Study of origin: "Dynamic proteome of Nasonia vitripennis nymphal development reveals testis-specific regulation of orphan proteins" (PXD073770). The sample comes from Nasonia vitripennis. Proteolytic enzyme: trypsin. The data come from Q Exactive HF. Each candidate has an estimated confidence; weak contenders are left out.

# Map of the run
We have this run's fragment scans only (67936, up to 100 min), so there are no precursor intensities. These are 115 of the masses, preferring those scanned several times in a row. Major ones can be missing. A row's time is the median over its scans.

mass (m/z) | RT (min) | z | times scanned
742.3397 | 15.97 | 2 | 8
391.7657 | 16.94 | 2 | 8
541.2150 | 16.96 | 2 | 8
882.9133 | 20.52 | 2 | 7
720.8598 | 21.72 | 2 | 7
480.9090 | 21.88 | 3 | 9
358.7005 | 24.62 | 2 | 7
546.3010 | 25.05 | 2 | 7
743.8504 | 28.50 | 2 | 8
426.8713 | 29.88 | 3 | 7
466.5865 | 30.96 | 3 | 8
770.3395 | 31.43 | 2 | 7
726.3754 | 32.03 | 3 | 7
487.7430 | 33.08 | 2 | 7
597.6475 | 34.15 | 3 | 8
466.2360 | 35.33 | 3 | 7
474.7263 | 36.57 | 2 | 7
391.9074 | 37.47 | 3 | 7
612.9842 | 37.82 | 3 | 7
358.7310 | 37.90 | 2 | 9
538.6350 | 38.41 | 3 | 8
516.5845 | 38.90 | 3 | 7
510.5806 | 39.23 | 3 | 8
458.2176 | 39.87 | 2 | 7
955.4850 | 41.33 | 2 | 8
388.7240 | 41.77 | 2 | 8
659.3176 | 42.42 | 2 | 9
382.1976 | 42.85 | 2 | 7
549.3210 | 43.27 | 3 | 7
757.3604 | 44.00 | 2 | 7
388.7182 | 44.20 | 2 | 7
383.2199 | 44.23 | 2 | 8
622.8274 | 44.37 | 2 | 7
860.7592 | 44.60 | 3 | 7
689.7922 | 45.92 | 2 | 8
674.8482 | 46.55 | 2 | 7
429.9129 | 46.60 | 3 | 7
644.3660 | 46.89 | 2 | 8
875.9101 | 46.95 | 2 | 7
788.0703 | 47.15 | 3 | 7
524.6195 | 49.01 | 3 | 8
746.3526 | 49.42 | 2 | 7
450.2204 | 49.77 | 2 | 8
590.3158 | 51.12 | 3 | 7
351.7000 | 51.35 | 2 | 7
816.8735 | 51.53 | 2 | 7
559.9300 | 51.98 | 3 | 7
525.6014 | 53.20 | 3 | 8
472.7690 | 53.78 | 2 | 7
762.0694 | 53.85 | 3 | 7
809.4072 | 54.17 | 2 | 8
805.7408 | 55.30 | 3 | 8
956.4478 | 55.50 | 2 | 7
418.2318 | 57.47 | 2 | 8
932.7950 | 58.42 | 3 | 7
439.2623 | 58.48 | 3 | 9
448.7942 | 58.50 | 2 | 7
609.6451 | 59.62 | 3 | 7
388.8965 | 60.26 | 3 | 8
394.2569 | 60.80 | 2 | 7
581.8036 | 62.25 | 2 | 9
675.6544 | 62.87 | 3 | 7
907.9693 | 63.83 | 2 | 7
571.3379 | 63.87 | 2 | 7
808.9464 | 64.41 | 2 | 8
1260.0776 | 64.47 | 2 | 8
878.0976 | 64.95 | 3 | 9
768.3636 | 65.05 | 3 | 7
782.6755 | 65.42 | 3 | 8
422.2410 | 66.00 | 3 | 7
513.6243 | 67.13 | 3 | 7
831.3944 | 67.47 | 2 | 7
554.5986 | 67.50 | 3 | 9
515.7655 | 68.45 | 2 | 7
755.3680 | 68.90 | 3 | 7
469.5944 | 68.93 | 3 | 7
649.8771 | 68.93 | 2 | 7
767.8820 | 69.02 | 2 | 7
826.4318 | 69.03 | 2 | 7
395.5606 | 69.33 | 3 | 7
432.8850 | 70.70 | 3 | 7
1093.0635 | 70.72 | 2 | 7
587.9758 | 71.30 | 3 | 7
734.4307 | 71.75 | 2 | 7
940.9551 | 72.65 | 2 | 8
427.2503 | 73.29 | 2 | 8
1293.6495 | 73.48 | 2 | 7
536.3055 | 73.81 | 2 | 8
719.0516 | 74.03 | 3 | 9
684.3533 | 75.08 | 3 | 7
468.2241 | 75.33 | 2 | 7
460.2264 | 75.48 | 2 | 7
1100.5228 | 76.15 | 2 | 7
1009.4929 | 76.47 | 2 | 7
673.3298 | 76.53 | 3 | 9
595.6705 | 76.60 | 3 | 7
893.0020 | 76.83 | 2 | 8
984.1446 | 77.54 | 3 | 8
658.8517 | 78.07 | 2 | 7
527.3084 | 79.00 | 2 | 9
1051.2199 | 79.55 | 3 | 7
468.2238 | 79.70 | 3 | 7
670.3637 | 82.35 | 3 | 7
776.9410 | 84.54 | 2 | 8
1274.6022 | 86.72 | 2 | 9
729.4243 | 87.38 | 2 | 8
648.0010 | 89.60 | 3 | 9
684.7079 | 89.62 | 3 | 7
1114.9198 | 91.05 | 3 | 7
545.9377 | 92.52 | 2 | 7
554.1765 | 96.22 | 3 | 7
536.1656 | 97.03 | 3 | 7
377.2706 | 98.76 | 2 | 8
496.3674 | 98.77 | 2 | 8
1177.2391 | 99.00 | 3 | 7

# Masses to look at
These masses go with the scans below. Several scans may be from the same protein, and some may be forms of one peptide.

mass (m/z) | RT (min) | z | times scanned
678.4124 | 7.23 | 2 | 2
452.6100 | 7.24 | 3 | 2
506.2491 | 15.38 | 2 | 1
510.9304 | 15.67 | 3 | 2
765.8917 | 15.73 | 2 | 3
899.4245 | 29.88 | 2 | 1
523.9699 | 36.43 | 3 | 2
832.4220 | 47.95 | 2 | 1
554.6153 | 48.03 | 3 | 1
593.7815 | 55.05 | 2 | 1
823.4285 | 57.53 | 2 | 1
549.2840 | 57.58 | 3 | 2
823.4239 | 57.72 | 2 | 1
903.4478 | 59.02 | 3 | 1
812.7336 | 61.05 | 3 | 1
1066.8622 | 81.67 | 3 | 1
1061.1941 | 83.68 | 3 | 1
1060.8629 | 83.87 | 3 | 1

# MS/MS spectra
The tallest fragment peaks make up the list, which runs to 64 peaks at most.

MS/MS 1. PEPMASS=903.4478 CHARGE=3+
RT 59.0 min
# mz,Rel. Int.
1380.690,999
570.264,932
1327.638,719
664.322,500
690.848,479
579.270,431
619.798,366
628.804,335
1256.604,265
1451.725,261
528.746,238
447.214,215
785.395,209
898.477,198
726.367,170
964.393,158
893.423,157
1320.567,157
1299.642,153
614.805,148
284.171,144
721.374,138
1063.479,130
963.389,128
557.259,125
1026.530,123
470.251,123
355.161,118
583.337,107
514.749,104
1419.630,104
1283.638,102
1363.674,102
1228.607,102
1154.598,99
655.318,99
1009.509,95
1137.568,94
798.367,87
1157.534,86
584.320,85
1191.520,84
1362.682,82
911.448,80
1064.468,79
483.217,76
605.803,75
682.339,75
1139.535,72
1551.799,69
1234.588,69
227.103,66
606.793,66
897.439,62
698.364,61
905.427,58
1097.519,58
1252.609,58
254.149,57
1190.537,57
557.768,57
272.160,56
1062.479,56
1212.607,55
Ions assigned: 284.171 -> y2, 470.251 -> y3, 583.337 -> y4, 698.364 -> y5, 785.395 -> y6, 898.477 -> y7, 1026.530 -> y8, 1154.598 -> y9, 1283.638 -> y10, 1380.690 -> y11, 690.848 -> y11++, 1451.725 -> y12, 726.367 -> y12++, 584.320 -> b5, 721.374 -> b6, 893.423 -> b8, 447.214 -> b8++, 528.746 -> b9++, 1157.534 -> b10, 579.270 -> b10++, 1256.604 -> b11, 628.804 -> b11++, 1327.638 -> b12, 664.322 -> b12++, 905.427 -> b16++, 1009.509 -> y8-NH3, 1137.568 -> y9-NH3, 1362.682 -> y11-H2O, 1363.674 -> y11-NH3, 682.339 -> y11-NH3++, 570.264 -> b10-H2O++, 619.798 -> b11-H2O++, 655.318 -> b12-H2O++, 1228.607 -> a11, 1299.642 -> a12, 897.439 -> p-NH3+++, 227.103 -> int. PE, 254.149 -> int. TVA-H2O, 272.160 -> int. TVA, 355.161 -> int. PEQ, 483.217 -> int. PEQQ
ID: DRLQAHGDYTVAPEQQLSDIWHK at M+1, very high, 99%

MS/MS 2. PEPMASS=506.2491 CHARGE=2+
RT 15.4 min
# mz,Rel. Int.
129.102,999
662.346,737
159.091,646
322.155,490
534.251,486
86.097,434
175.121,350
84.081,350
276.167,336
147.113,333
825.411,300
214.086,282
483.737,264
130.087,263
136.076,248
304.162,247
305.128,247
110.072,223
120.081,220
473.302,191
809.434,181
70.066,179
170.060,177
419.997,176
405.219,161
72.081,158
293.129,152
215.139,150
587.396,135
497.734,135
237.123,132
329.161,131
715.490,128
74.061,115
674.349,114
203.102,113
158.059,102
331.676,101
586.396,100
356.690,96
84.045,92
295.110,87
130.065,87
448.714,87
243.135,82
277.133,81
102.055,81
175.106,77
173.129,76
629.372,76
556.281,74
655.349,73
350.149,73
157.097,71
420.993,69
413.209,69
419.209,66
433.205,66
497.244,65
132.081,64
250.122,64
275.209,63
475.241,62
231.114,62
Ions assigned: 175.121 -> y1, 304.162 -> y2, 433.205 -> y3, 534.251 -> y4, 662.346 -> y5, 331.676 -> y5++, 825.411 -> y6, 413.209 -> y6++, 350.149 -> b2, 322.155 -> a2, 497.244 -> p-H2O++, 497.734 -> p-NH3++, 74.061 -> imm. T, 84.045 -> imm. E-H2O, 84.081 -> imm. K-NH3, 102.055 -> imm. E, 136.076 -> imm. Y, 159.091 -> imm. W
ID: WYKTEER, very high, 99%

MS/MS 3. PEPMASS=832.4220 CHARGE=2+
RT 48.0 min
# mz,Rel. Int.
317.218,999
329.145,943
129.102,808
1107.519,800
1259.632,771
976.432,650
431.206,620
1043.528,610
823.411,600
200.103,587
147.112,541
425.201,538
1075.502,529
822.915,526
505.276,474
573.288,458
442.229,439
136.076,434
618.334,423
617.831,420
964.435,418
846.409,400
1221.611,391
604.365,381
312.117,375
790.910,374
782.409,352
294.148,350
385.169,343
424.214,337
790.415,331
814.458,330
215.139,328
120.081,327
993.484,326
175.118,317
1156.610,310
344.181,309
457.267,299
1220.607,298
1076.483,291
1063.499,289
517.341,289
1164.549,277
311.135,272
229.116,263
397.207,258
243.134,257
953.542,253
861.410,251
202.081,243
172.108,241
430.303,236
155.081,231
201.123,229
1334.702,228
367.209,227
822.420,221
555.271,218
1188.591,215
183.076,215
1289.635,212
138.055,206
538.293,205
Ions assigned: 147.112 -> y1, 294.148 -> y2, 431.206 -> y3, 846.409 -> y7, 993.484 -> y8, 1107.519 -> y9, 1220.607 -> y10, 200.103 -> b2, 329.145 -> b3, 442.229 -> b4, 129.102 -> y1-H2O, 367.209 -> y3-CH4SO, 782.409 -> y7-CH4SO, 1043.528 -> y9-CH4SO, 1156.610 -> y10-CH4SO, 183.076 -> b2-NH3, 311.135 -> b3-H2O, 312.117 -> b3-NH3, 424.214 -> b4-H2O, 425.201 -> b4-NH3, 172.108 -> a2, 822.420 -> p-H2O++, 120.081 -> imm. F, 822.915 -> p-H2O++ 13C, 823.411 -> p-H2O++ 13C2, 1221.611 -> y10 13C
ID: QAELINFSQTVHM[+15.9949]K at M+2, very high, 99%

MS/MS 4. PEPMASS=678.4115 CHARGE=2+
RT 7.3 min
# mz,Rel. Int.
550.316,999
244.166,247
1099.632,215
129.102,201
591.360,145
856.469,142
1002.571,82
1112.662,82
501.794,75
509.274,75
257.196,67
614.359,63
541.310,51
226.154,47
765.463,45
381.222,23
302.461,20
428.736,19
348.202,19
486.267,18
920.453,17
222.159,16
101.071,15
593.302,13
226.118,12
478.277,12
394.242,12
Ions assigned: 244.166 -> y2, 381.222 -> y3, 591.360 -> y5, 1002.571 -> y9, 501.794 -> y9++, 1099.632 -> y10, 550.316 -> y10++, 614.359 -> y11++, 257.196 -> b2, 765.463 -> b7, 1112.662 -> b10, 129.102 -> y1-H2O, 226.154 -> y2-H2O, 541.310 -> y10-H2O++, 348.202 -> int. PIH, 394.242 -> int. KPPA, 509.274 -> int. PPAKD
ID: KKPPAKDPIHPK, very high, 99%

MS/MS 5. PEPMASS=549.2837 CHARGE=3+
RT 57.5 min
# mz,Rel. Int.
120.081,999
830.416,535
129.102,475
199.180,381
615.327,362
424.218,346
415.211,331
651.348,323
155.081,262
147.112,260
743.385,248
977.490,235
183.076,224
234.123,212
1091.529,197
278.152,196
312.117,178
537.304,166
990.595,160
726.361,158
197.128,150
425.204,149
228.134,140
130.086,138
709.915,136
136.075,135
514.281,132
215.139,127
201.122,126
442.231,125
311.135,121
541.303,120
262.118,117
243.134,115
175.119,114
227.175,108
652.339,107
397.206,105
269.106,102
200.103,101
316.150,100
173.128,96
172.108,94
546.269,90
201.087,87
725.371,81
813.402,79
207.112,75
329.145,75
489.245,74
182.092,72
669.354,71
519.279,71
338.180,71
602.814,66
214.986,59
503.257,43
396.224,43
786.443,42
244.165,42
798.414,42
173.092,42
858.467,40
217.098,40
Ions assigned: 147.112 -> y1, 278.152 -> y2, 415.211 -> y3, 514.281 -> y4, 615.327 -> y5, 743.385 -> y6, 830.416 -> y7, 977.490 -> y8, 489.245 -> y8++, 1091.529 -> y9, 546.269 -> y9++, 602.814 -> y10++, 200.103 -> b2, 329.145 -> b3, 442.231 -> b4, 669.354 -> b6, 129.102 -> y1-H2O, 130.086 -> y1-NH3, 725.371 -> y6-H2O, 726.361 -> y6-NH3, 182.092 -> b2-H2O, 183.076 -> b2-NH3, 311.135 -> b3-H2O, 312.117 -> b3-NH3, 424.218 -> b4-H2O, 425.204 -> b4-NH3, 537.304 -> b5-H2O, 651.348 -> b6-H2O, 798.414 -> b7-H2O, 172.108 -> a2, 173.092 -> int. AE-CO, 173.128 -> int. TV-CO, 199.180 -> int. LI-CO, 201.087 -> int. AE, 201.122 -> int. TV, 215.139 -> int. EL-CO, 227.175 -> int. LI, 228.134 -> int. IN, 234.123 -> int. NF-CO, 243.134 -> int. EL, 262.118 -> int. NF, 269.106 -> int. HM, 338.180 -> int. TVH, 120.081 -> imm. F
ID: QAELINFSQTVHMK, very high, 99%

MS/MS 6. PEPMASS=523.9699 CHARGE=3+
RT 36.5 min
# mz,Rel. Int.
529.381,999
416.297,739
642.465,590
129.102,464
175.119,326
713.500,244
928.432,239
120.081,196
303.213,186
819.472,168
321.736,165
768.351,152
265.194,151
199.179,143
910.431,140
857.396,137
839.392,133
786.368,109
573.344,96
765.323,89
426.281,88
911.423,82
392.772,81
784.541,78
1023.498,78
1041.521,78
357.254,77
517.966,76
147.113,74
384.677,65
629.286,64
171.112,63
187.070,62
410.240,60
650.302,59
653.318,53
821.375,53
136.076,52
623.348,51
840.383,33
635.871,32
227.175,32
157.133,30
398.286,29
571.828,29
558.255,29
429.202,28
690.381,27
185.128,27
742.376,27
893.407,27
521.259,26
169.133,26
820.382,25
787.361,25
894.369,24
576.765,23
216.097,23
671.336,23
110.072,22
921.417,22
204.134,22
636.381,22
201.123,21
Ions assigned: 175.119 -> y1, 303.213 -> y2, 416.297 -> y3, 529.381 -> y4, 265.194 -> y4++, 642.465 -> y5, 321.736 -> y5++, 713.500 -> y6, 357.254 -> y6++, 784.541 -> y7, 392.772 -> y7++, 571.828 -> y10++, 635.871 -> y11++, 187.070 -> b2, 671.336 -> b6, 786.368 -> b7, 857.396 -> b8, 429.202 -> b8++, 928.432 -> b9, 1041.521 -> b10, 521.259 -> b10++, 398.286 -> y3-H2O, 410.240 -> b4-H2O, 653.318 -> b6-H2O, 768.351 -> b7-H2O, 384.677 -> b7-H2O++, 839.392 -> b8-H2O, 910.431 -> b9-H2O, 1023.498 -> b10-H2O, 517.966 -> p-H2O+++, 157.133 -> int. AL-CO, 171.112 -> int. GL, 185.128 -> int. AL, 199.179 -> int. LI-CO, 227.175 -> int. LI
ID: EGLKNEDAALIIKR, very high, 99%

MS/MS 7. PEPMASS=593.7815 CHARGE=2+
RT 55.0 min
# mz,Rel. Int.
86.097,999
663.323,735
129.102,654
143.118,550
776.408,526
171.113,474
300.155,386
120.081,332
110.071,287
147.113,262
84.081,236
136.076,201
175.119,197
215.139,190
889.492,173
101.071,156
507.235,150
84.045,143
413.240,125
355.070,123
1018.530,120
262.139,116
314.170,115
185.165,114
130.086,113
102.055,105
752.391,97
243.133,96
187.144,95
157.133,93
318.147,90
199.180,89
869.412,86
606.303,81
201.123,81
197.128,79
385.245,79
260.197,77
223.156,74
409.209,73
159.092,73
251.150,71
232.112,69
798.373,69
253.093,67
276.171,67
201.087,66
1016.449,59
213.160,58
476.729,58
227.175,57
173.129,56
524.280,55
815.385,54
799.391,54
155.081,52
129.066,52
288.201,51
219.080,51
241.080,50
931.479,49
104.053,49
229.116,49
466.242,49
Ions assigned: 262.139 -> y2, 409.209 -> y3, 798.373 -> y6, 869.412 -> y7, 1016.449 -> y8, 171.113 -> b2, 318.147 -> b3, 143.118 -> a2, 84.045 -> imm. Q-NH3, 84.081 -> imm. K-NH3, 86.097 -> imm. L/I, 101.071 -> imm. Q, 104.053 -> imm. M, 120.081 -> imm. F
ID: GIM[+15.9949]ANFQFKD, very high, 99%

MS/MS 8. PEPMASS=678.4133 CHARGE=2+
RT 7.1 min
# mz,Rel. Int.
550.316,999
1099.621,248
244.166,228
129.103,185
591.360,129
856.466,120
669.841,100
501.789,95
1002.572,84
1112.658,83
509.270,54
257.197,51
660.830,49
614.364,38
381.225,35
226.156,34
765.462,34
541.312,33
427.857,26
The same precursor as scan 4 and at about the same time. Recurring here: scan 4's y2, y3, y5, y9, y9++, y10, y10++ and y11++.
Ions assigned: 244.166 -> y2, 381.225 -> y3, 591.360 -> y5, 1002.572 -> y9, 501.789 -> y9++, 1099.621 -> y10, 550.316 -> y10++, 614.364 -> y11++, 257.197 -> b2, 765.462 -> b7, 1112.658 -> b10, 129.103 -> y1-H2O, 226.156 -> y2-H2O, 541.312 -> y10-H2O++, 509.270 -> int. PPAKD
ID: KKPPAKDPIHPK, very high, 99%

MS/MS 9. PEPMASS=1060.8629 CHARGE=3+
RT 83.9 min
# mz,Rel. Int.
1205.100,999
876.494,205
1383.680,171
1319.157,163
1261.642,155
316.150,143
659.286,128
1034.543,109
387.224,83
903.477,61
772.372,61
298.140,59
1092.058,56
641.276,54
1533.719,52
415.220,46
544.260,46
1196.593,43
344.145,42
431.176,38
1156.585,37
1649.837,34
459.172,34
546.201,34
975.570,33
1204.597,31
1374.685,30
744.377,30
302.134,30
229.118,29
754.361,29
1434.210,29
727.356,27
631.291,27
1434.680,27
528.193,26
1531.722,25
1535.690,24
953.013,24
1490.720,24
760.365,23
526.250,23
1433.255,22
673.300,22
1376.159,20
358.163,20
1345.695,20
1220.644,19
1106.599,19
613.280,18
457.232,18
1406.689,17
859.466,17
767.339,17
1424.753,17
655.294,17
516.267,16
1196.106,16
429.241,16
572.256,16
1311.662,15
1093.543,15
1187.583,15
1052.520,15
Ions assigned: 876.494 -> y7, 975.570 -> y8, 1106.599 -> y9, 1220.644 -> y10, 1424.753 -> y12, 1649.837 -> y14, 903.477 -> y15++, 953.013 -> y16++, 1034.543 -> y17++, 1092.058 -> y18++, 1156.585 -> y19++, 1205.100 -> y20++, 1261.642 -> y21++, 1319.157 -> y22++, 1383.680 -> y23++, 1490.720 -> y25++, 316.150 -> b3, 415.220 -> b4, 544.260 -> b5, 659.286 -> b6, 772.372 -> b7, 1531.722 -> b13, 859.466 -> y7-NH3, 1196.106 -> y20-H2O++, 1196.593 -> y20-NH3++, 1374.685 -> y23-H2O++, 298.140 -> b3-H2O, 526.250 -> b5-H2O, 641.276 -> b6-H2O, 754.361 -> b7-H2O, 387.224 -> a4, 516.267 -> a5, 631.291 -> a6, 744.377 -> a7, 229.118 -> int. VE, 302.134 -> int. SDV, 344.145 -> int. DVE, 358.163 -> int. EDL, 431.176 -> int. SDVE, 457.232 -> int. VEDL, 459.172 -> int. DVED, 760.365 -> int. PEDYVR
ID: LSDVEDLPEDYVRPQGFNMVPSILQYR, very high, 99%

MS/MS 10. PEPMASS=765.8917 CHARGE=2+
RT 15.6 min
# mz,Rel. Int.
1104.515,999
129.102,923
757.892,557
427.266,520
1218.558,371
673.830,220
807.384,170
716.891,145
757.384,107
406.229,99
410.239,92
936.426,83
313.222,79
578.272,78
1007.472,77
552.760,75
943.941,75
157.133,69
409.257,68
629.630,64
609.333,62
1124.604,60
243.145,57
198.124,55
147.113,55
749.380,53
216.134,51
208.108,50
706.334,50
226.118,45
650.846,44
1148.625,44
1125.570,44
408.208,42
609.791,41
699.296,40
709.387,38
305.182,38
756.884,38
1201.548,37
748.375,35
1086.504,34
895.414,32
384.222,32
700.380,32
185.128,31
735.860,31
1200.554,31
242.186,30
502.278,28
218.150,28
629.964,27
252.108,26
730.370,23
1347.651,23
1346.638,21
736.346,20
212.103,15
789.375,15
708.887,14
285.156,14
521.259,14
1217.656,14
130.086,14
Ions assigned: 147.113 -> y1, 218.150 -> y2, 305.182 -> y3, 406.229 -> y4, 521.259 -> y5, 578.272 -> y6, 706.334 -> y7, 807.384 -> y8, 936.426 -> y9, 1007.472 -> y10, 1104.515 -> y11, 552.760 -> y11++, 1218.558 -> y12, 609.791 -> y12++, 1346.638 -> y13, 673.830 -> y13++, 730.370 -> y14++, 185.128 -> b2, 313.222 -> b3, 427.266 -> b4, 129.102 -> y1-H2O, 130.086 -> y1-NH3, 789.375 -> y8-H2O, 1086.504 -> y11-H2O, 1200.554 -> y12-H2O, 409.257 -> b4-H2O, 410.239 -> b4-NH3, 157.133 -> a2, 756.884 -> p-H2O++, 757.384 -> p-NH3++, 212.103 -> int. NP, 242.186 -> int. LK, 243.145 -> int. KN, 1201.548 -> y12-H2O 13C, 1347.651 -> y13 13C
ID: ALKNPAETQGDTSAK, very high, 99%

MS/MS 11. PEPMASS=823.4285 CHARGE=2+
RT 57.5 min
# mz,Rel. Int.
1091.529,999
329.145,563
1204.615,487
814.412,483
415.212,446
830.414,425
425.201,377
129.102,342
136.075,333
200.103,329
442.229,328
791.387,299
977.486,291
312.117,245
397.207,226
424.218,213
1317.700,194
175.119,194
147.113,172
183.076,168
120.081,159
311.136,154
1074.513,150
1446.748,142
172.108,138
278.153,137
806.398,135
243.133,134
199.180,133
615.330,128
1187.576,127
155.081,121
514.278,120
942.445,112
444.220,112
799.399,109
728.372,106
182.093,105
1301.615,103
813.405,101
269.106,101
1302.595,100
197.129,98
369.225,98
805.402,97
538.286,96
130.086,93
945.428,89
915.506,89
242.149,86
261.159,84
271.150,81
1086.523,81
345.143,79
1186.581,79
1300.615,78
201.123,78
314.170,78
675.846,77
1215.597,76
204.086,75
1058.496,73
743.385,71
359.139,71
Same neutral mass as scan 5, at another charge and at about the same time. The peaks in common include that scan's y2, y3, y4, y5, y6, y7, y8 and y9.
Ions assigned: 147.113 -> y1, 278.153 -> y2, 415.212 -> y3, 514.278 -> y4, 615.330 -> y5, 743.385 -> y6, 830.414 -> y7, 977.486 -> y8, 1091.529 -> y9, 1204.615 -> y10, 1317.700 -> y11, 1446.748 -> y12, 200.103 -> b2, 329.145 -> b3, 442.229 -> b4, 129.102 -> y1-H2O, 130.086 -> y1-NH3, 1187.576 -> y10-NH3, 182.093 -> b2-H2O, 183.076 -> b2-NH3, 311.136 -> b3-H2O, 312.117 -> b3-NH3, 424.218 -> b4-H2O, 425.201 -> b4-NH3, 538.286 -> b5-NH3, 799.399 -> b7-NH3, 675.846 -> b12-H2O++, 172.108 -> a2, 814.412 -> p-H2O++, 201.123 -> int. TV, 243.133 -> int. EL, 269.106 -> int. HM, 314.170 -> int. AEL, 120.081 -> imm. F
ID: QAELINFSQTVHMK, high, 90%

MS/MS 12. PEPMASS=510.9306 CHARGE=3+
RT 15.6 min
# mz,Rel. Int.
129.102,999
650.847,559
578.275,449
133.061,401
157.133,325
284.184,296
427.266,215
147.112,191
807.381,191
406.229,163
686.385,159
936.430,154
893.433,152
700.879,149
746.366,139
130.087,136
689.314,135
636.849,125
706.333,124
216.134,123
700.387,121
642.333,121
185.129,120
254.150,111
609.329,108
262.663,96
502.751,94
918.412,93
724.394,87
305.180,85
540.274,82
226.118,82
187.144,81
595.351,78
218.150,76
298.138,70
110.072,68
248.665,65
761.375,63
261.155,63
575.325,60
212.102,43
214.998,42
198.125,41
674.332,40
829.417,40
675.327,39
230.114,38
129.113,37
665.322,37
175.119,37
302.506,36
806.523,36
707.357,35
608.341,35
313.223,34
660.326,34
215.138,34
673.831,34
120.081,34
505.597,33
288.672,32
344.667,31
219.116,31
Same neutral mass as scan 10, in a different charge state and at about the same time. Recurring here: scan 10's y2, y3, y4, y6, y7, y8, y9 and y13++.
Ions assigned: 147.112 -> y1, 218.150 -> y2, 305.180 -> y3, 406.229 -> y4, 578.275 -> y6, 706.333 -> y7, 807.381 -> y8, 936.430 -> y9, 673.831 -> y13++, 185.129 -> b2, 313.223 -> b3, 427.266 -> b4, 262.663 -> b5++, 595.351 -> b6, 724.394 -> b7, 129.102 -> y1-H2O, 130.087 -> y1-NH3, 689.314 -> y7-NH3, 344.667 -> y7-H2O++, 918.412 -> y9-H2O, 665.322 -> y13-NH3++, 254.150 -> b5-NH3++, 157.133 -> a2, 298.138 -> int. PAE, 674.332 -> y13++ 13C
ID: ALKNPAETQGDTSAK, very high, 99%

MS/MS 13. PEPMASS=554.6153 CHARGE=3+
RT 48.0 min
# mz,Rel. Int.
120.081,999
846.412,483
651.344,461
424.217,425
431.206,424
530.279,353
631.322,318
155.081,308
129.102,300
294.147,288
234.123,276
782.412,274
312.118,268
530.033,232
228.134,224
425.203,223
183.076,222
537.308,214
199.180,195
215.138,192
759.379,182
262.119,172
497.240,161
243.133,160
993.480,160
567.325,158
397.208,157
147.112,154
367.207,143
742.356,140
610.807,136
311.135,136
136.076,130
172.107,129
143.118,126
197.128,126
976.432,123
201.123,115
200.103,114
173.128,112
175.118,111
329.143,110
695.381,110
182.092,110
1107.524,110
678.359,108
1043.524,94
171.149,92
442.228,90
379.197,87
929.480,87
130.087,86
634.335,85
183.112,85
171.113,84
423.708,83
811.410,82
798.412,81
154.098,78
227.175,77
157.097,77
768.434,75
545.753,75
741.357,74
Relative to scan 11, the neutral mass is about 15.98 Da heavier. The peaks in common include scan 11's b2, b3, b4 and y1. Moved by the same mass: scan 11's y5 to 631.322, y6 to 759.379, y7 to 846.412, y8 to 993.480, y9 to 1107.524.
Ions assigned: 147.112 -> y1, 294.147 -> y2, 431.206 -> y3, 530.279 -> y4, 631.322 -> y5, 759.379 -> y6, 846.412 -> y7, 423.708 -> y7++, 993.480 -> y8, 497.240 -> y8++, 1107.524 -> y9, 610.807 -> y10++, 200.103 -> b2, 329.143 -> b3, 442.228 -> b4, 129.102 -> y1-H2O, 130.087 -> y1-NH3, 367.207 -> y3-CH4SO, 567.325 -> y5-CH4SO, 695.381 -> y6-CH4SO, 742.356 -> y6-NH3, 782.412 -> y7-CH4SO, 929.480 -> y8-CH4SO, 1043.524 -> y9-CH4SO, 545.753 -> y9-NH3++, 182.092 -> b2-H2O, 183.076 -> b2-NH3, 311.135 -> b3-H2O, 312.118 -> b3-NH3, 424.217 -> b4-H2O, 425.203 -> b4-NH3, 537.308 -> b5-H2O, 651.344 -> b6-H2O, 798.412 -> b7-H2O, 172.107 -> a2, 173.128 -> int. TV-CO, 183.112 -> int. TV-H2O, 199.180 -> int. LI-CO, 201.123 -> int. TV, 215.138 -> int. EL-CO, 227.175 -> int. LI, 228.134 -> int. IN, 234.123 -> int. NF-CO, 243.133 -> int. EL, 262.119 -> int. NF, 120.081 -> imm. F
ID: QAELINFSQTVHM[+15.9949]K, very high, 99%

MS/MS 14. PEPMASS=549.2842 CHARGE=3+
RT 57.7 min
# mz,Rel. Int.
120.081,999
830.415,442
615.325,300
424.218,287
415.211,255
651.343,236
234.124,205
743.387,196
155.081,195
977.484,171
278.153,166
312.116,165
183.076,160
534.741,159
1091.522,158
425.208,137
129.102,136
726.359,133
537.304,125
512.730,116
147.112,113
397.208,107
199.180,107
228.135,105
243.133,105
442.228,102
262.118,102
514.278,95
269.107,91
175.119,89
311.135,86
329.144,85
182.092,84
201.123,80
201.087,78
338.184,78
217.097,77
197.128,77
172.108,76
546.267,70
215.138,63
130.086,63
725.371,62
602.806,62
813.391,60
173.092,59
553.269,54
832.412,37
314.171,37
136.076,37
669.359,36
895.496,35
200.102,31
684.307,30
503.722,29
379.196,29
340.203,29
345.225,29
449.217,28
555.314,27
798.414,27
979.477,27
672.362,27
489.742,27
Same precursor as scan 5 and at about the same time. The peaks in common include scan 5's y4, y5, y6, y7, y8, y9, y9++ and y10++.
Ions assigned: 147.112 -> y1, 278.153 -> y2, 415.211 -> y3, 514.278 -> y4, 615.325 -> y5, 743.387 -> y6, 830.415 -> y7, 977.484 -> y8, 1091.522 -> y9, 546.267 -> y9++, 602.806 -> y10++, 200.102 -> b2, 329.144 -> b3, 442.228 -> b4, 555.314 -> b5, 669.359 -> b6, 129.102 -> y1-H2O, 130.086 -> y1-NH3, 725.371 -> y6-H2O, 726.359 -> y6-NH3, 813.391 -> y7-NH3, 182.092 -> b2-H2O, 183.076 -> b2-NH3, 311.135 -> b3-H2O, 312.116 -> b3-NH3, 424.218 -> b4-H2O, 537.304 -> b5-H2O, 651.343 -> b6-H2O, 798.414 -> b7-H2O, 172.108 -> a2, 173.092 -> int. AE-CO, 201.087 -> int. AE, 201.123 -> int. TV, 215.138 -> int. EL-CO, 228.135 -> int. IN, 234.124 -> int. NF-CO, 243.133 -> int. EL, 262.118 -> int. NF, 269.107 -> int. HM, 314.171 -> int. AEL, 338.184 -> int. TVH, 120.081 -> imm. F
ID: QAELINFSQTVHMK, very high, 99%

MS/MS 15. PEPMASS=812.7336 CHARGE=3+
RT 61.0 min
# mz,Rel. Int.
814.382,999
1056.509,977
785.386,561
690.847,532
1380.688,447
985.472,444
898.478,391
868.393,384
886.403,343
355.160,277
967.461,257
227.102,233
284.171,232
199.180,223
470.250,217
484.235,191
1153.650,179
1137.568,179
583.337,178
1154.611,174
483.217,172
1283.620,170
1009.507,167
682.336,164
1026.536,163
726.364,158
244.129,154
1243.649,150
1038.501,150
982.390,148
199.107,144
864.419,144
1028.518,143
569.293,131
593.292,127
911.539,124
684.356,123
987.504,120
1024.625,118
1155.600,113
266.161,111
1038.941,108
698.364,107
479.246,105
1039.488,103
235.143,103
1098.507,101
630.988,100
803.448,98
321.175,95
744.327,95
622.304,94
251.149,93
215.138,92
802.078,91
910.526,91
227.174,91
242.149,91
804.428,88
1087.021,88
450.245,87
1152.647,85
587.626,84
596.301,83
Ions assigned: 284.171 -> y2, 470.250 -> y3, 583.337 -> y4, 698.364 -> y5, 785.386 -> y6, 898.478 -> y7, 1026.536 -> y8, 1380.688 -> y11, 690.847 -> y11++, 726.364 -> y12++, 242.149 -> b2, 450.245 -> b4, 886.403 -> b8, 985.472 -> b9, 1056.509 -> b10, 266.161 -> y2-H2O, 1009.507 -> y8-NH3, 1137.568 -> y9-NH3, 569.293 -> y9-NH3++, 682.336 -> y11-NH3++, 868.393 -> b8-H2O, 967.461 -> b9-H2O, 484.235 -> b9-H2O++, 1038.501 -> b10-H2O, 1039.488 -> b10-NH3, 1028.518 -> a10, 199.107 -> int. PE-CO, 227.102 -> int. PE, 355.160 -> int. PEQ, 483.217 -> int. PEQQ, 596.301 -> int. PEQQL
ID: LQAHGDYTVAPEQQLSDIWHK, very high, 99%

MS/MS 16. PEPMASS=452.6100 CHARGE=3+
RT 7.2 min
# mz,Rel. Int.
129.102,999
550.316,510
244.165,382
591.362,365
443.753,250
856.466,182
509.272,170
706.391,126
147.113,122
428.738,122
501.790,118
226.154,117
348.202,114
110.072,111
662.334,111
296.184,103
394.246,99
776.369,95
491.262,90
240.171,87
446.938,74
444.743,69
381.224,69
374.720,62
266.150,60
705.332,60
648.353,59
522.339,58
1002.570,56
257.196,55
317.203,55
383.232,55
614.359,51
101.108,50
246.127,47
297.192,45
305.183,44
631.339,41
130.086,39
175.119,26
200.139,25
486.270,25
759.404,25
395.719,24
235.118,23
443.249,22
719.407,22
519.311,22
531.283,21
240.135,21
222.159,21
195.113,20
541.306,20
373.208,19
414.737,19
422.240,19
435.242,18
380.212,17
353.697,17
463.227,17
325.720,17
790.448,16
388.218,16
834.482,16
The same neutral mass as scan 4, in a different charge state and at about the same time. Shared peaks include scan 4's b2, y2, y3, y5, y9, y9++, y10++ and y11++.
Ions assigned: 147.113 -> y1, 244.165 -> y2, 381.224 -> y3, 591.362 -> y5, 296.184 -> y5++, 706.391 -> y6, 353.697 -> y6++, 834.482 -> y7, 1002.570 -> y9, 501.790 -> y9++, 550.316 -> y10++, 614.359 -> y11++, 257.196 -> b2, 129.102 -> b2++, 226.154 -> b4++, 522.339 -> b5, 325.720 -> b6++, 383.232 -> b7++, 130.086 -> y1-NH3, 541.306 -> y10-H2O++, 240.171 -> b2-NH3, 374.720 -> b7-NH3++, 101.108 -> a1, 446.938 -> p-NH3+++, 195.113 -> int. PP, 200.139 -> int. AK, 235.118 -> int. HP, 266.150 -> int. PPA, 297.192 -> int. PAK, 348.202 -> int. PIH, 394.246 -> int. KPPA, 463.227 -> int. DPIH, 509.272 -> int. PPAKD, 110.072 -> imm. H
ID: KKPPAKDPIHPK, very high, 99%

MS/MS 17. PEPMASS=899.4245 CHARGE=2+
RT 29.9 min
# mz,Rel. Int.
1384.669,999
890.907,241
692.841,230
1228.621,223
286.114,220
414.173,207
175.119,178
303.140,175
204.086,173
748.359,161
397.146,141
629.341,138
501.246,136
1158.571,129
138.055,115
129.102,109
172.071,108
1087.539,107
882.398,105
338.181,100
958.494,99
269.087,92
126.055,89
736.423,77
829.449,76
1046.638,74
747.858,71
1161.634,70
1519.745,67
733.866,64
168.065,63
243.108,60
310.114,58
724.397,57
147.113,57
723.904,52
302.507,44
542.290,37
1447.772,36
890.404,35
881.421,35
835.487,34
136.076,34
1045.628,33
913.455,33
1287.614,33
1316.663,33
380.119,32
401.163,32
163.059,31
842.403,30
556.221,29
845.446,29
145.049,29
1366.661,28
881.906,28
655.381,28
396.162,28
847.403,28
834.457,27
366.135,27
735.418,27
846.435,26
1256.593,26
Ions assigned: 175.119 -> y1, 338.181 -> y2, 501.246 -> y3, 629.341 -> y4, 829.449 -> y6, 958.494 -> y7, 1087.539 -> y8, 1158.571 -> y9, 1287.614 -> y10, 1384.669 -> y11, 692.841 -> y11++, 842.403 -> y14++, 172.071 -> b2, 286.114 -> b3, 414.173 -> b4, 1366.661 -> y11-H2O, 747.858 -> y12-H2O++, 748.359 -> y12-NH3++, 269.087 -> b3-NH3, 396.162 -> b4-H2O, 397.146 -> b4-NH3, 890.907 -> p-NH3++, 243.108 -> int. NQ, 556.221 -> int. PEAEE, 136.076 -> imm. Y
ID: NGNQPEAEETVKYYR, very high, 99%

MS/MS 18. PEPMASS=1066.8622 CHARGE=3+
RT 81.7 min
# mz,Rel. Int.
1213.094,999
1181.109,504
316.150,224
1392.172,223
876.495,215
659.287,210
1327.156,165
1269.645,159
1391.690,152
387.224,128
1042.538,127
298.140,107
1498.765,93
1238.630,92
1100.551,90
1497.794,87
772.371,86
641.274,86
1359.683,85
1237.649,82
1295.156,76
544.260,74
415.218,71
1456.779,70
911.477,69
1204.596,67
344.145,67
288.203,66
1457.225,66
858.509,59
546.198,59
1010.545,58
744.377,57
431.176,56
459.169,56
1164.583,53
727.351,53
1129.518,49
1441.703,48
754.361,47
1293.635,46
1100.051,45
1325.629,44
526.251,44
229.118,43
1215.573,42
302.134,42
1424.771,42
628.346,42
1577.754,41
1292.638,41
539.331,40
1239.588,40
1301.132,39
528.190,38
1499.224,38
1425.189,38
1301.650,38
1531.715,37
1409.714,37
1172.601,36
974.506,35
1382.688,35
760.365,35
Ions assigned: 876.495 -> y7, 911.477 -> y15++, 1042.538 -> y17++, 1100.051 -> y18++, 1164.583 -> y19++, 1213.094 -> y20++, 1269.645 -> y21++, 1327.156 -> y22++, 1391.690 -> y23++, 316.150 -> b3, 415.218 -> b4, 544.260 -> b5, 659.287 -> b6, 772.371 -> b7, 1531.715 -> b13, 1010.545 -> y17-CH4SO++, 1181.109 -> y20-CH4SO++, 1204.596 -> y20-NH3++, 1237.649 -> y21-CH4SO++, 1295.156 -> y22-CH4SO++, 1359.683 -> y23-CH4SO++, 298.140 -> b3-H2O, 526.251 -> b5-H2O, 641.274 -> b6-H2O, 754.361 -> b7-H2O, 387.224 -> a4, 744.377 -> a7, 229.118 -> int. VE, 302.134 -> int. SDV, 344.145 -> int. DVE, 431.176 -> int. SDVE, 459.169 -> int. DVED, 760.365 -> int. PEDYVR, 1100.551 -> y18++ 13C
ID: LSDVEDLPEDYVRPQGFNM[+15.9949]VPSILQYR at M+2, high, 90%

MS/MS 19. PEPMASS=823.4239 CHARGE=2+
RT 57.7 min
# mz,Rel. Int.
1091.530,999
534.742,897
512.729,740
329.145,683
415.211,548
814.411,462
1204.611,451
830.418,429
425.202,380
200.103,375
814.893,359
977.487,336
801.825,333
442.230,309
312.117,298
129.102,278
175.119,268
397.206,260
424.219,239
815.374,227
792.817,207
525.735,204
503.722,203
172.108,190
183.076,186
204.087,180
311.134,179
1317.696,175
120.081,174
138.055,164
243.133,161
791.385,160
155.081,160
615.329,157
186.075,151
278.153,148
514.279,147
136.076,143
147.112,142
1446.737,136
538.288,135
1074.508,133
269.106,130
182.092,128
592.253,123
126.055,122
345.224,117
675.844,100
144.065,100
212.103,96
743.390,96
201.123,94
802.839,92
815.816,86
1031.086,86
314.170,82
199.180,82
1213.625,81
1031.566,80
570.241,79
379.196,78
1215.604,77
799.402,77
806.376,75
The same neutral mass as scan 14, at another charge and at about the same time. Recurring here: scan 14's y2, y3, y4, y5, y6, y7, y8 and y9.
Ions assigned: 147.112 -> y1, 278.153 -> y2, 415.211 -> y3, 514.279 -> y4, 615.329 -> y5, 743.390 -> y6, 830.418 -> y7, 977.487 -> y8, 1091.530 -> y9, 1204.611 -> y10, 1317.696 -> y11, 1446.737 -> y12, 200.103 -> b2, 329.145 -> b3, 442.230 -> b4, 129.102 -> y1-H2O, 1074.508 -> y9-NH3, 182.092 -> b2-H2O, 183.076 -> b2-NH3, 311.134 -> b3-H2O, 312.117 -> b3-NH3, 424.219 -> b4-H2O, 425.202 -> b4-NH3, 538.288 -> b5-NH3, 799.402 -> b7-NH3, 1213.625 -> b11-H2O, 675.844 -> b12-H2O++, 172.108 -> a2, 814.411 -> p-H2O++, 201.123 -> int. TV, 243.133 -> int. EL, 269.106 -> int. HM, 314.170 -> int. AEL, 120.081 -> imm. F
ID: QAELINFSQTVHMK, very high, 99%

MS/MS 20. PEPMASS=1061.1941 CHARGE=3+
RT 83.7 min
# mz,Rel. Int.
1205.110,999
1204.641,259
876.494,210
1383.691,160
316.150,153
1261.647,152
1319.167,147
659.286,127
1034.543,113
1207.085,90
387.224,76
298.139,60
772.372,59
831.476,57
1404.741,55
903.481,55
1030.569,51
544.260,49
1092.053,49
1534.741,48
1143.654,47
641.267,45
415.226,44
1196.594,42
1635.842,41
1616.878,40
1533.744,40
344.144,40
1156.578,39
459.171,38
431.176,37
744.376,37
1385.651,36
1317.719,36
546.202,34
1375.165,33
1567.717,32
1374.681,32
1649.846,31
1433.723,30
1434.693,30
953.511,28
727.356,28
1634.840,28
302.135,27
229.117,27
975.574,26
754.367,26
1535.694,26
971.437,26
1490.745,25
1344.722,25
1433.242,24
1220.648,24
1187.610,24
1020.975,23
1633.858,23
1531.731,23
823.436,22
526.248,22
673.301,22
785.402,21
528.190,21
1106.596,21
Ions assigned: 876.494 -> y7, 975.574 -> y8, 1106.596 -> y9, 1220.648 -> y10, 1649.846 -> y14, 903.481 -> y15++, 1034.543 -> y17++, 1092.053 -> y18++, 1156.578 -> y19++, 1205.110 -> y20++, 1261.647 -> y21++, 1319.167 -> y22++, 1383.691 -> y23++, 1433.242 -> y24++, 1490.745 -> y25++, 316.150 -> b3, 415.226 -> b4, 544.260 -> b5, 659.286 -> b6, 772.372 -> b7, 1531.731 -> b13, 1196.594 -> y20-NH3++, 1374.681 -> y23-H2O++, 1375.165 -> y23-NH3++, 298.139 -> b3-H2O, 526.248 -> b5-H2O, 641.267 -> b6-H2O, 754.367 -> b7-H2O, 387.224 -> a4, 744.376 -> a7, 229.117 -> int. VE, 302.135 -> int. SDV, 344.144 -> int. DVE, 431.176 -> int. SDVE, 459.171 -> int. DVED
ID: LSDVEDLPEDYVRPQGFNMVPSILQYR at M+1, very high, 99%

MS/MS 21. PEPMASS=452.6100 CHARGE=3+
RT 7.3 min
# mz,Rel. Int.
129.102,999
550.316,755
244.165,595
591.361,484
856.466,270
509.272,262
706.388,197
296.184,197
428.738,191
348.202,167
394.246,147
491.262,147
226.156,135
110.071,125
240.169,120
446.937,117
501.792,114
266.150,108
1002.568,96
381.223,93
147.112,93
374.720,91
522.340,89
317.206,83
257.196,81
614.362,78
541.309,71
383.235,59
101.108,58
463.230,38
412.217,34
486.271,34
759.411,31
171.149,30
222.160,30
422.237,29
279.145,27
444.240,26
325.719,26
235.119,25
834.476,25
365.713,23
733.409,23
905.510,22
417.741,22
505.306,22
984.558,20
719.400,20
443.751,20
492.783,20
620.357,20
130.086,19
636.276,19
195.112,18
The same precursor as scan 16 and at about the same time. Recurring here: scan 16's y5, y5++, y6, y7, y9, y9++, y10++ and y11++.
Ions assigned: 147.112 -> y1, 244.165 -> y2, 381.223 -> y3, 591.361 -> y5, 296.184 -> y5++, 706.388 -> y6, 834.476 -> y7, 417.741 -> y7++, 905.510 -> y8, 1002.568 -> y9, 501.792 -> y9++, 550.316 -> y10++, 614.362 -> y11++, 257.196 -> b2, 129.102 -> b2++, 226.156 -> b4++, 522.340 -> b5, 325.719 -> b6++, 383.235 -> b7++, 130.086 -> y1-NH3, 984.558 -> y9-H2O, 492.783 -> y9-H2O++, 541.309 -> y10-H2O++, 240.169 -> b2-NH3, 505.306 -> b5-NH3, 317.206 -> b6-NH3++, 374.720 -> b7-NH3++, 101.108 -> a1, 446.937 -> p-NH3+++, 195.112 -> int. PP, 235.119 -> int. HP, 266.150 -> int. PPA, 348.202 -> int. PIH, 394.246 -> int. KPPA, 412.217 -> int. PAKD, 463.230 -> int. DPIH, 509.272 -> int. PPAKD, 110.071 -> imm. H
ID: KKPPAKDPIHPK, very high, 99%

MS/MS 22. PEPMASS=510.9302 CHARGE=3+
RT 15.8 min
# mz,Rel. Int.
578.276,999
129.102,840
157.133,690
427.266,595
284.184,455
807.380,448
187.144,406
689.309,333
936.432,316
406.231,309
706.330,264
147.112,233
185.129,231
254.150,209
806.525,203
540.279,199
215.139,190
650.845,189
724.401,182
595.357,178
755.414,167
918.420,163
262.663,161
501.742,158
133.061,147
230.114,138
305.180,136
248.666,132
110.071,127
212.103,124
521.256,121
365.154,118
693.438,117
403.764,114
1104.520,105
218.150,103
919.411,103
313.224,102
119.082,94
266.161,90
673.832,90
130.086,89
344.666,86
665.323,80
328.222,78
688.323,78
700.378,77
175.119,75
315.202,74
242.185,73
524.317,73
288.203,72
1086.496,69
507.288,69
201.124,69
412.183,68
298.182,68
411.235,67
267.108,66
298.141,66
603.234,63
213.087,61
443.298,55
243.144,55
The same neutral mass as scan 10, at another charge and at about the same time. Shared peaks include scan 10's y4, y5, y6, y7, y8, y9, y11 and y13++.
Ions assigned: 147.112 -> y1, 218.150 -> y2, 305.180 -> y3, 406.231 -> y4, 521.256 -> y5, 578.276 -> y6, 706.330 -> y7, 807.380 -> y8, 936.432 -> y9, 1104.520 -> y11, 673.832 -> y13++, 185.129 -> b2, 313.224 -> b3, 427.266 -> b4, 524.317 -> b5, 262.663 -> b5++, 595.357 -> b6, 298.182 -> b6++, 724.401 -> b7, 129.102 -> y1-H2O, 130.086 -> y1-NH3, 201.124 -> y2-NH3, 688.323 -> y7-H2O, 689.309 -> y7-NH3, 344.666 -> y7-H2O++, 918.420 -> y9-H2O, 919.411 -> y9-NH3, 1086.496 -> y11-H2O, 665.323 -> y13-NH3++, 507.288 -> b5-NH3, 254.150 -> b5-NH3++, 157.133 -> a2, 212.103 -> int. NP, 230.114 -> int. TQ, 242.185 -> int. LK, 243.144 -> int. KN, 298.141 -> int. PAE, 411.235 -> int. KNPA, 412.183 -> int. NPAE
ID: ALKNPAETQGDTSAK, very high, 99%

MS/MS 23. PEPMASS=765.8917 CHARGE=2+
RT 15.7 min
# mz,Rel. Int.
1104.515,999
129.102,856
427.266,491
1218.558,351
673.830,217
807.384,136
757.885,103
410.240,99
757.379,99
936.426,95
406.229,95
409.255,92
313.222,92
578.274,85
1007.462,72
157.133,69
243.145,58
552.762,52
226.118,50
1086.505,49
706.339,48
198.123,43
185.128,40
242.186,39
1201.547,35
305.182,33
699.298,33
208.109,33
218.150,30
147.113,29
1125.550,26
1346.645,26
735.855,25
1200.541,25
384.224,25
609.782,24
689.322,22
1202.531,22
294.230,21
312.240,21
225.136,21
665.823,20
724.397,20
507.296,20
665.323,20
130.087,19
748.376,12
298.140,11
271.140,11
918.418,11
The same precursor as scan 10 and at about the same time. Shared peaks include that scan's y9, y10, y11, y11++, y12, y12++, y13 and y13++.
Ions assigned: 147.113 -> y1, 218.150 -> y2, 305.182 -> y3, 406.229 -> y4, 578.274 -> y6, 706.339 -> y7, 807.384 -> y8, 936.426 -> y9, 1007.462 -> y10, 1104.515 -> y11, 552.762 -> y11++, 1218.558 -> y12, 609.782 -> y12++, 1346.645 -> y13, 673.830 -> y13++, 185.128 -> b2, 313.222 -> b3, 427.266 -> b4, 724.397 -> b7, 1125.550 -> b11, 129.102 -> y1-H2O, 130.087 -> y1-NH3, 918.418 -> y9-H2O, 1086.505 -> y11-H2O, 1200.541 -> y12-H2O, 665.323 -> y13-NH3++, 409.255 -> b4-H2O, 410.240 -> b4-NH3, 507.296 -> b5-NH3, 157.133 -> a2, 757.379 -> p-NH3++, 242.186 -> int. LK, 243.145 -> int. KN, 298.140 -> int. PAE, 665.823 -> y13-NH3++ 13C, 757.885 -> p-NH3++ 13C, 1201.547 -> y12-H2O 13C
ID: ALKNPAETQGDTSAK, very high, 99%

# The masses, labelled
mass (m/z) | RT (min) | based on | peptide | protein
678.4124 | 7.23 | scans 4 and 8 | KKPPAKDPIHPK | non-specific serine/threonine protein kinase (A0A7M7QMB5)
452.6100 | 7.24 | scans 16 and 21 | KKPPAKDPIHPK | non-specific serine/threonine protein kinase (A0A7M7QMB5)
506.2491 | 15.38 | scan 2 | WYKTEER | non-specific serine/threonine protein kinase (A0A7M7QMB5)
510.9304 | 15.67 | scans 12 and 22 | ALKNPAETQGDTSAK | non-specific serine/threonine protein kinase (A0A7M7QMB5)
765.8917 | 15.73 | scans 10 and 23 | ALKNPAETQGDTSAK | non-specific serine/threonine protein kinase (A0A7M7QMB5)
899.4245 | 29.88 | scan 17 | NGNQPEAEETVKYYR | non-specific serine/threonine protein kinase (A0A7M7QMB5)
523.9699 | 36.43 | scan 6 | EGLKNEDAALIIKR | non-specific serine/threonine protein kinase (A0A7M7QMB5)
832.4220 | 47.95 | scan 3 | QAELINFSQTVHM[+15.9949]K at M+2 | non-specific serine/threonine protein kinase (A0A7M7QMB5)
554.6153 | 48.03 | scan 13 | QAELINFSQTVHM[+15.9949]K | non-specific serine/threonine protein kinase (A0A7M7QMB5)
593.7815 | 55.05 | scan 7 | GIM[+15.9949]ANFQFKD | non-specific serine/threonine protein kinase (A0A7M7QMB5)
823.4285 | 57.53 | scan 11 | QAELINFSQTVHMK | non-specific serine/threonine protein kinase (A0A7M7QMB5)
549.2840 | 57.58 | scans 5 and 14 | QAELINFSQTVHMK | non-specific serine/threonine protein kinase (A0A7M7QMB5)
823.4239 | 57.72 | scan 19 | QAELINFSQTVHMK | non-specific serine/threonine protein kinase (A0A7M7QMB5)
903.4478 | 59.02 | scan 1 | DRLQAHGDYTVAPEQQLSDIWHK at M+1 | non-specific serine/threonine protein kinase (A0A7M7QMB5)
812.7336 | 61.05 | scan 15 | LQAHGDYTVAPEQQLSDIWHK | non-specific serine/threonine protein kinase (A0A7M7QMB5)
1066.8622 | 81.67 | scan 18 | LSDVEDLPEDYVRPQGFNM[+15.9949]VPSILQYR at M+2 | non-specific serine/threonine protein kinase (A0A7M7QMB5)
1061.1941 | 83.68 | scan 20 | LSDVEDLPEDYVRPQGFNMVPSILQYR at M+1 | non-specific serine/threonine protein kinase (A0A7M7QMB5)
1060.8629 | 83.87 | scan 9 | LSDVEDLPEDYVRPQGFNMVPSILQYR | non-specific serine/threonine protein kinase (A0A7M7QMB5)

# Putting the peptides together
- Scans 1, 2, 3, 4, 5, 6, 7, 8, 9, 10, 11, 12, 13, 14, 15, 16, 17, 18, 19, 20, 21, 22 and 23: 10 peptides of non-specific serine/threonine protein kinase (A0A7M7QMB5). These scans cover residues 1204-1224, 1227-1238, 1241-1254, 1271-1312, 1381-1418 and 1422-1431 of its 1431 residues.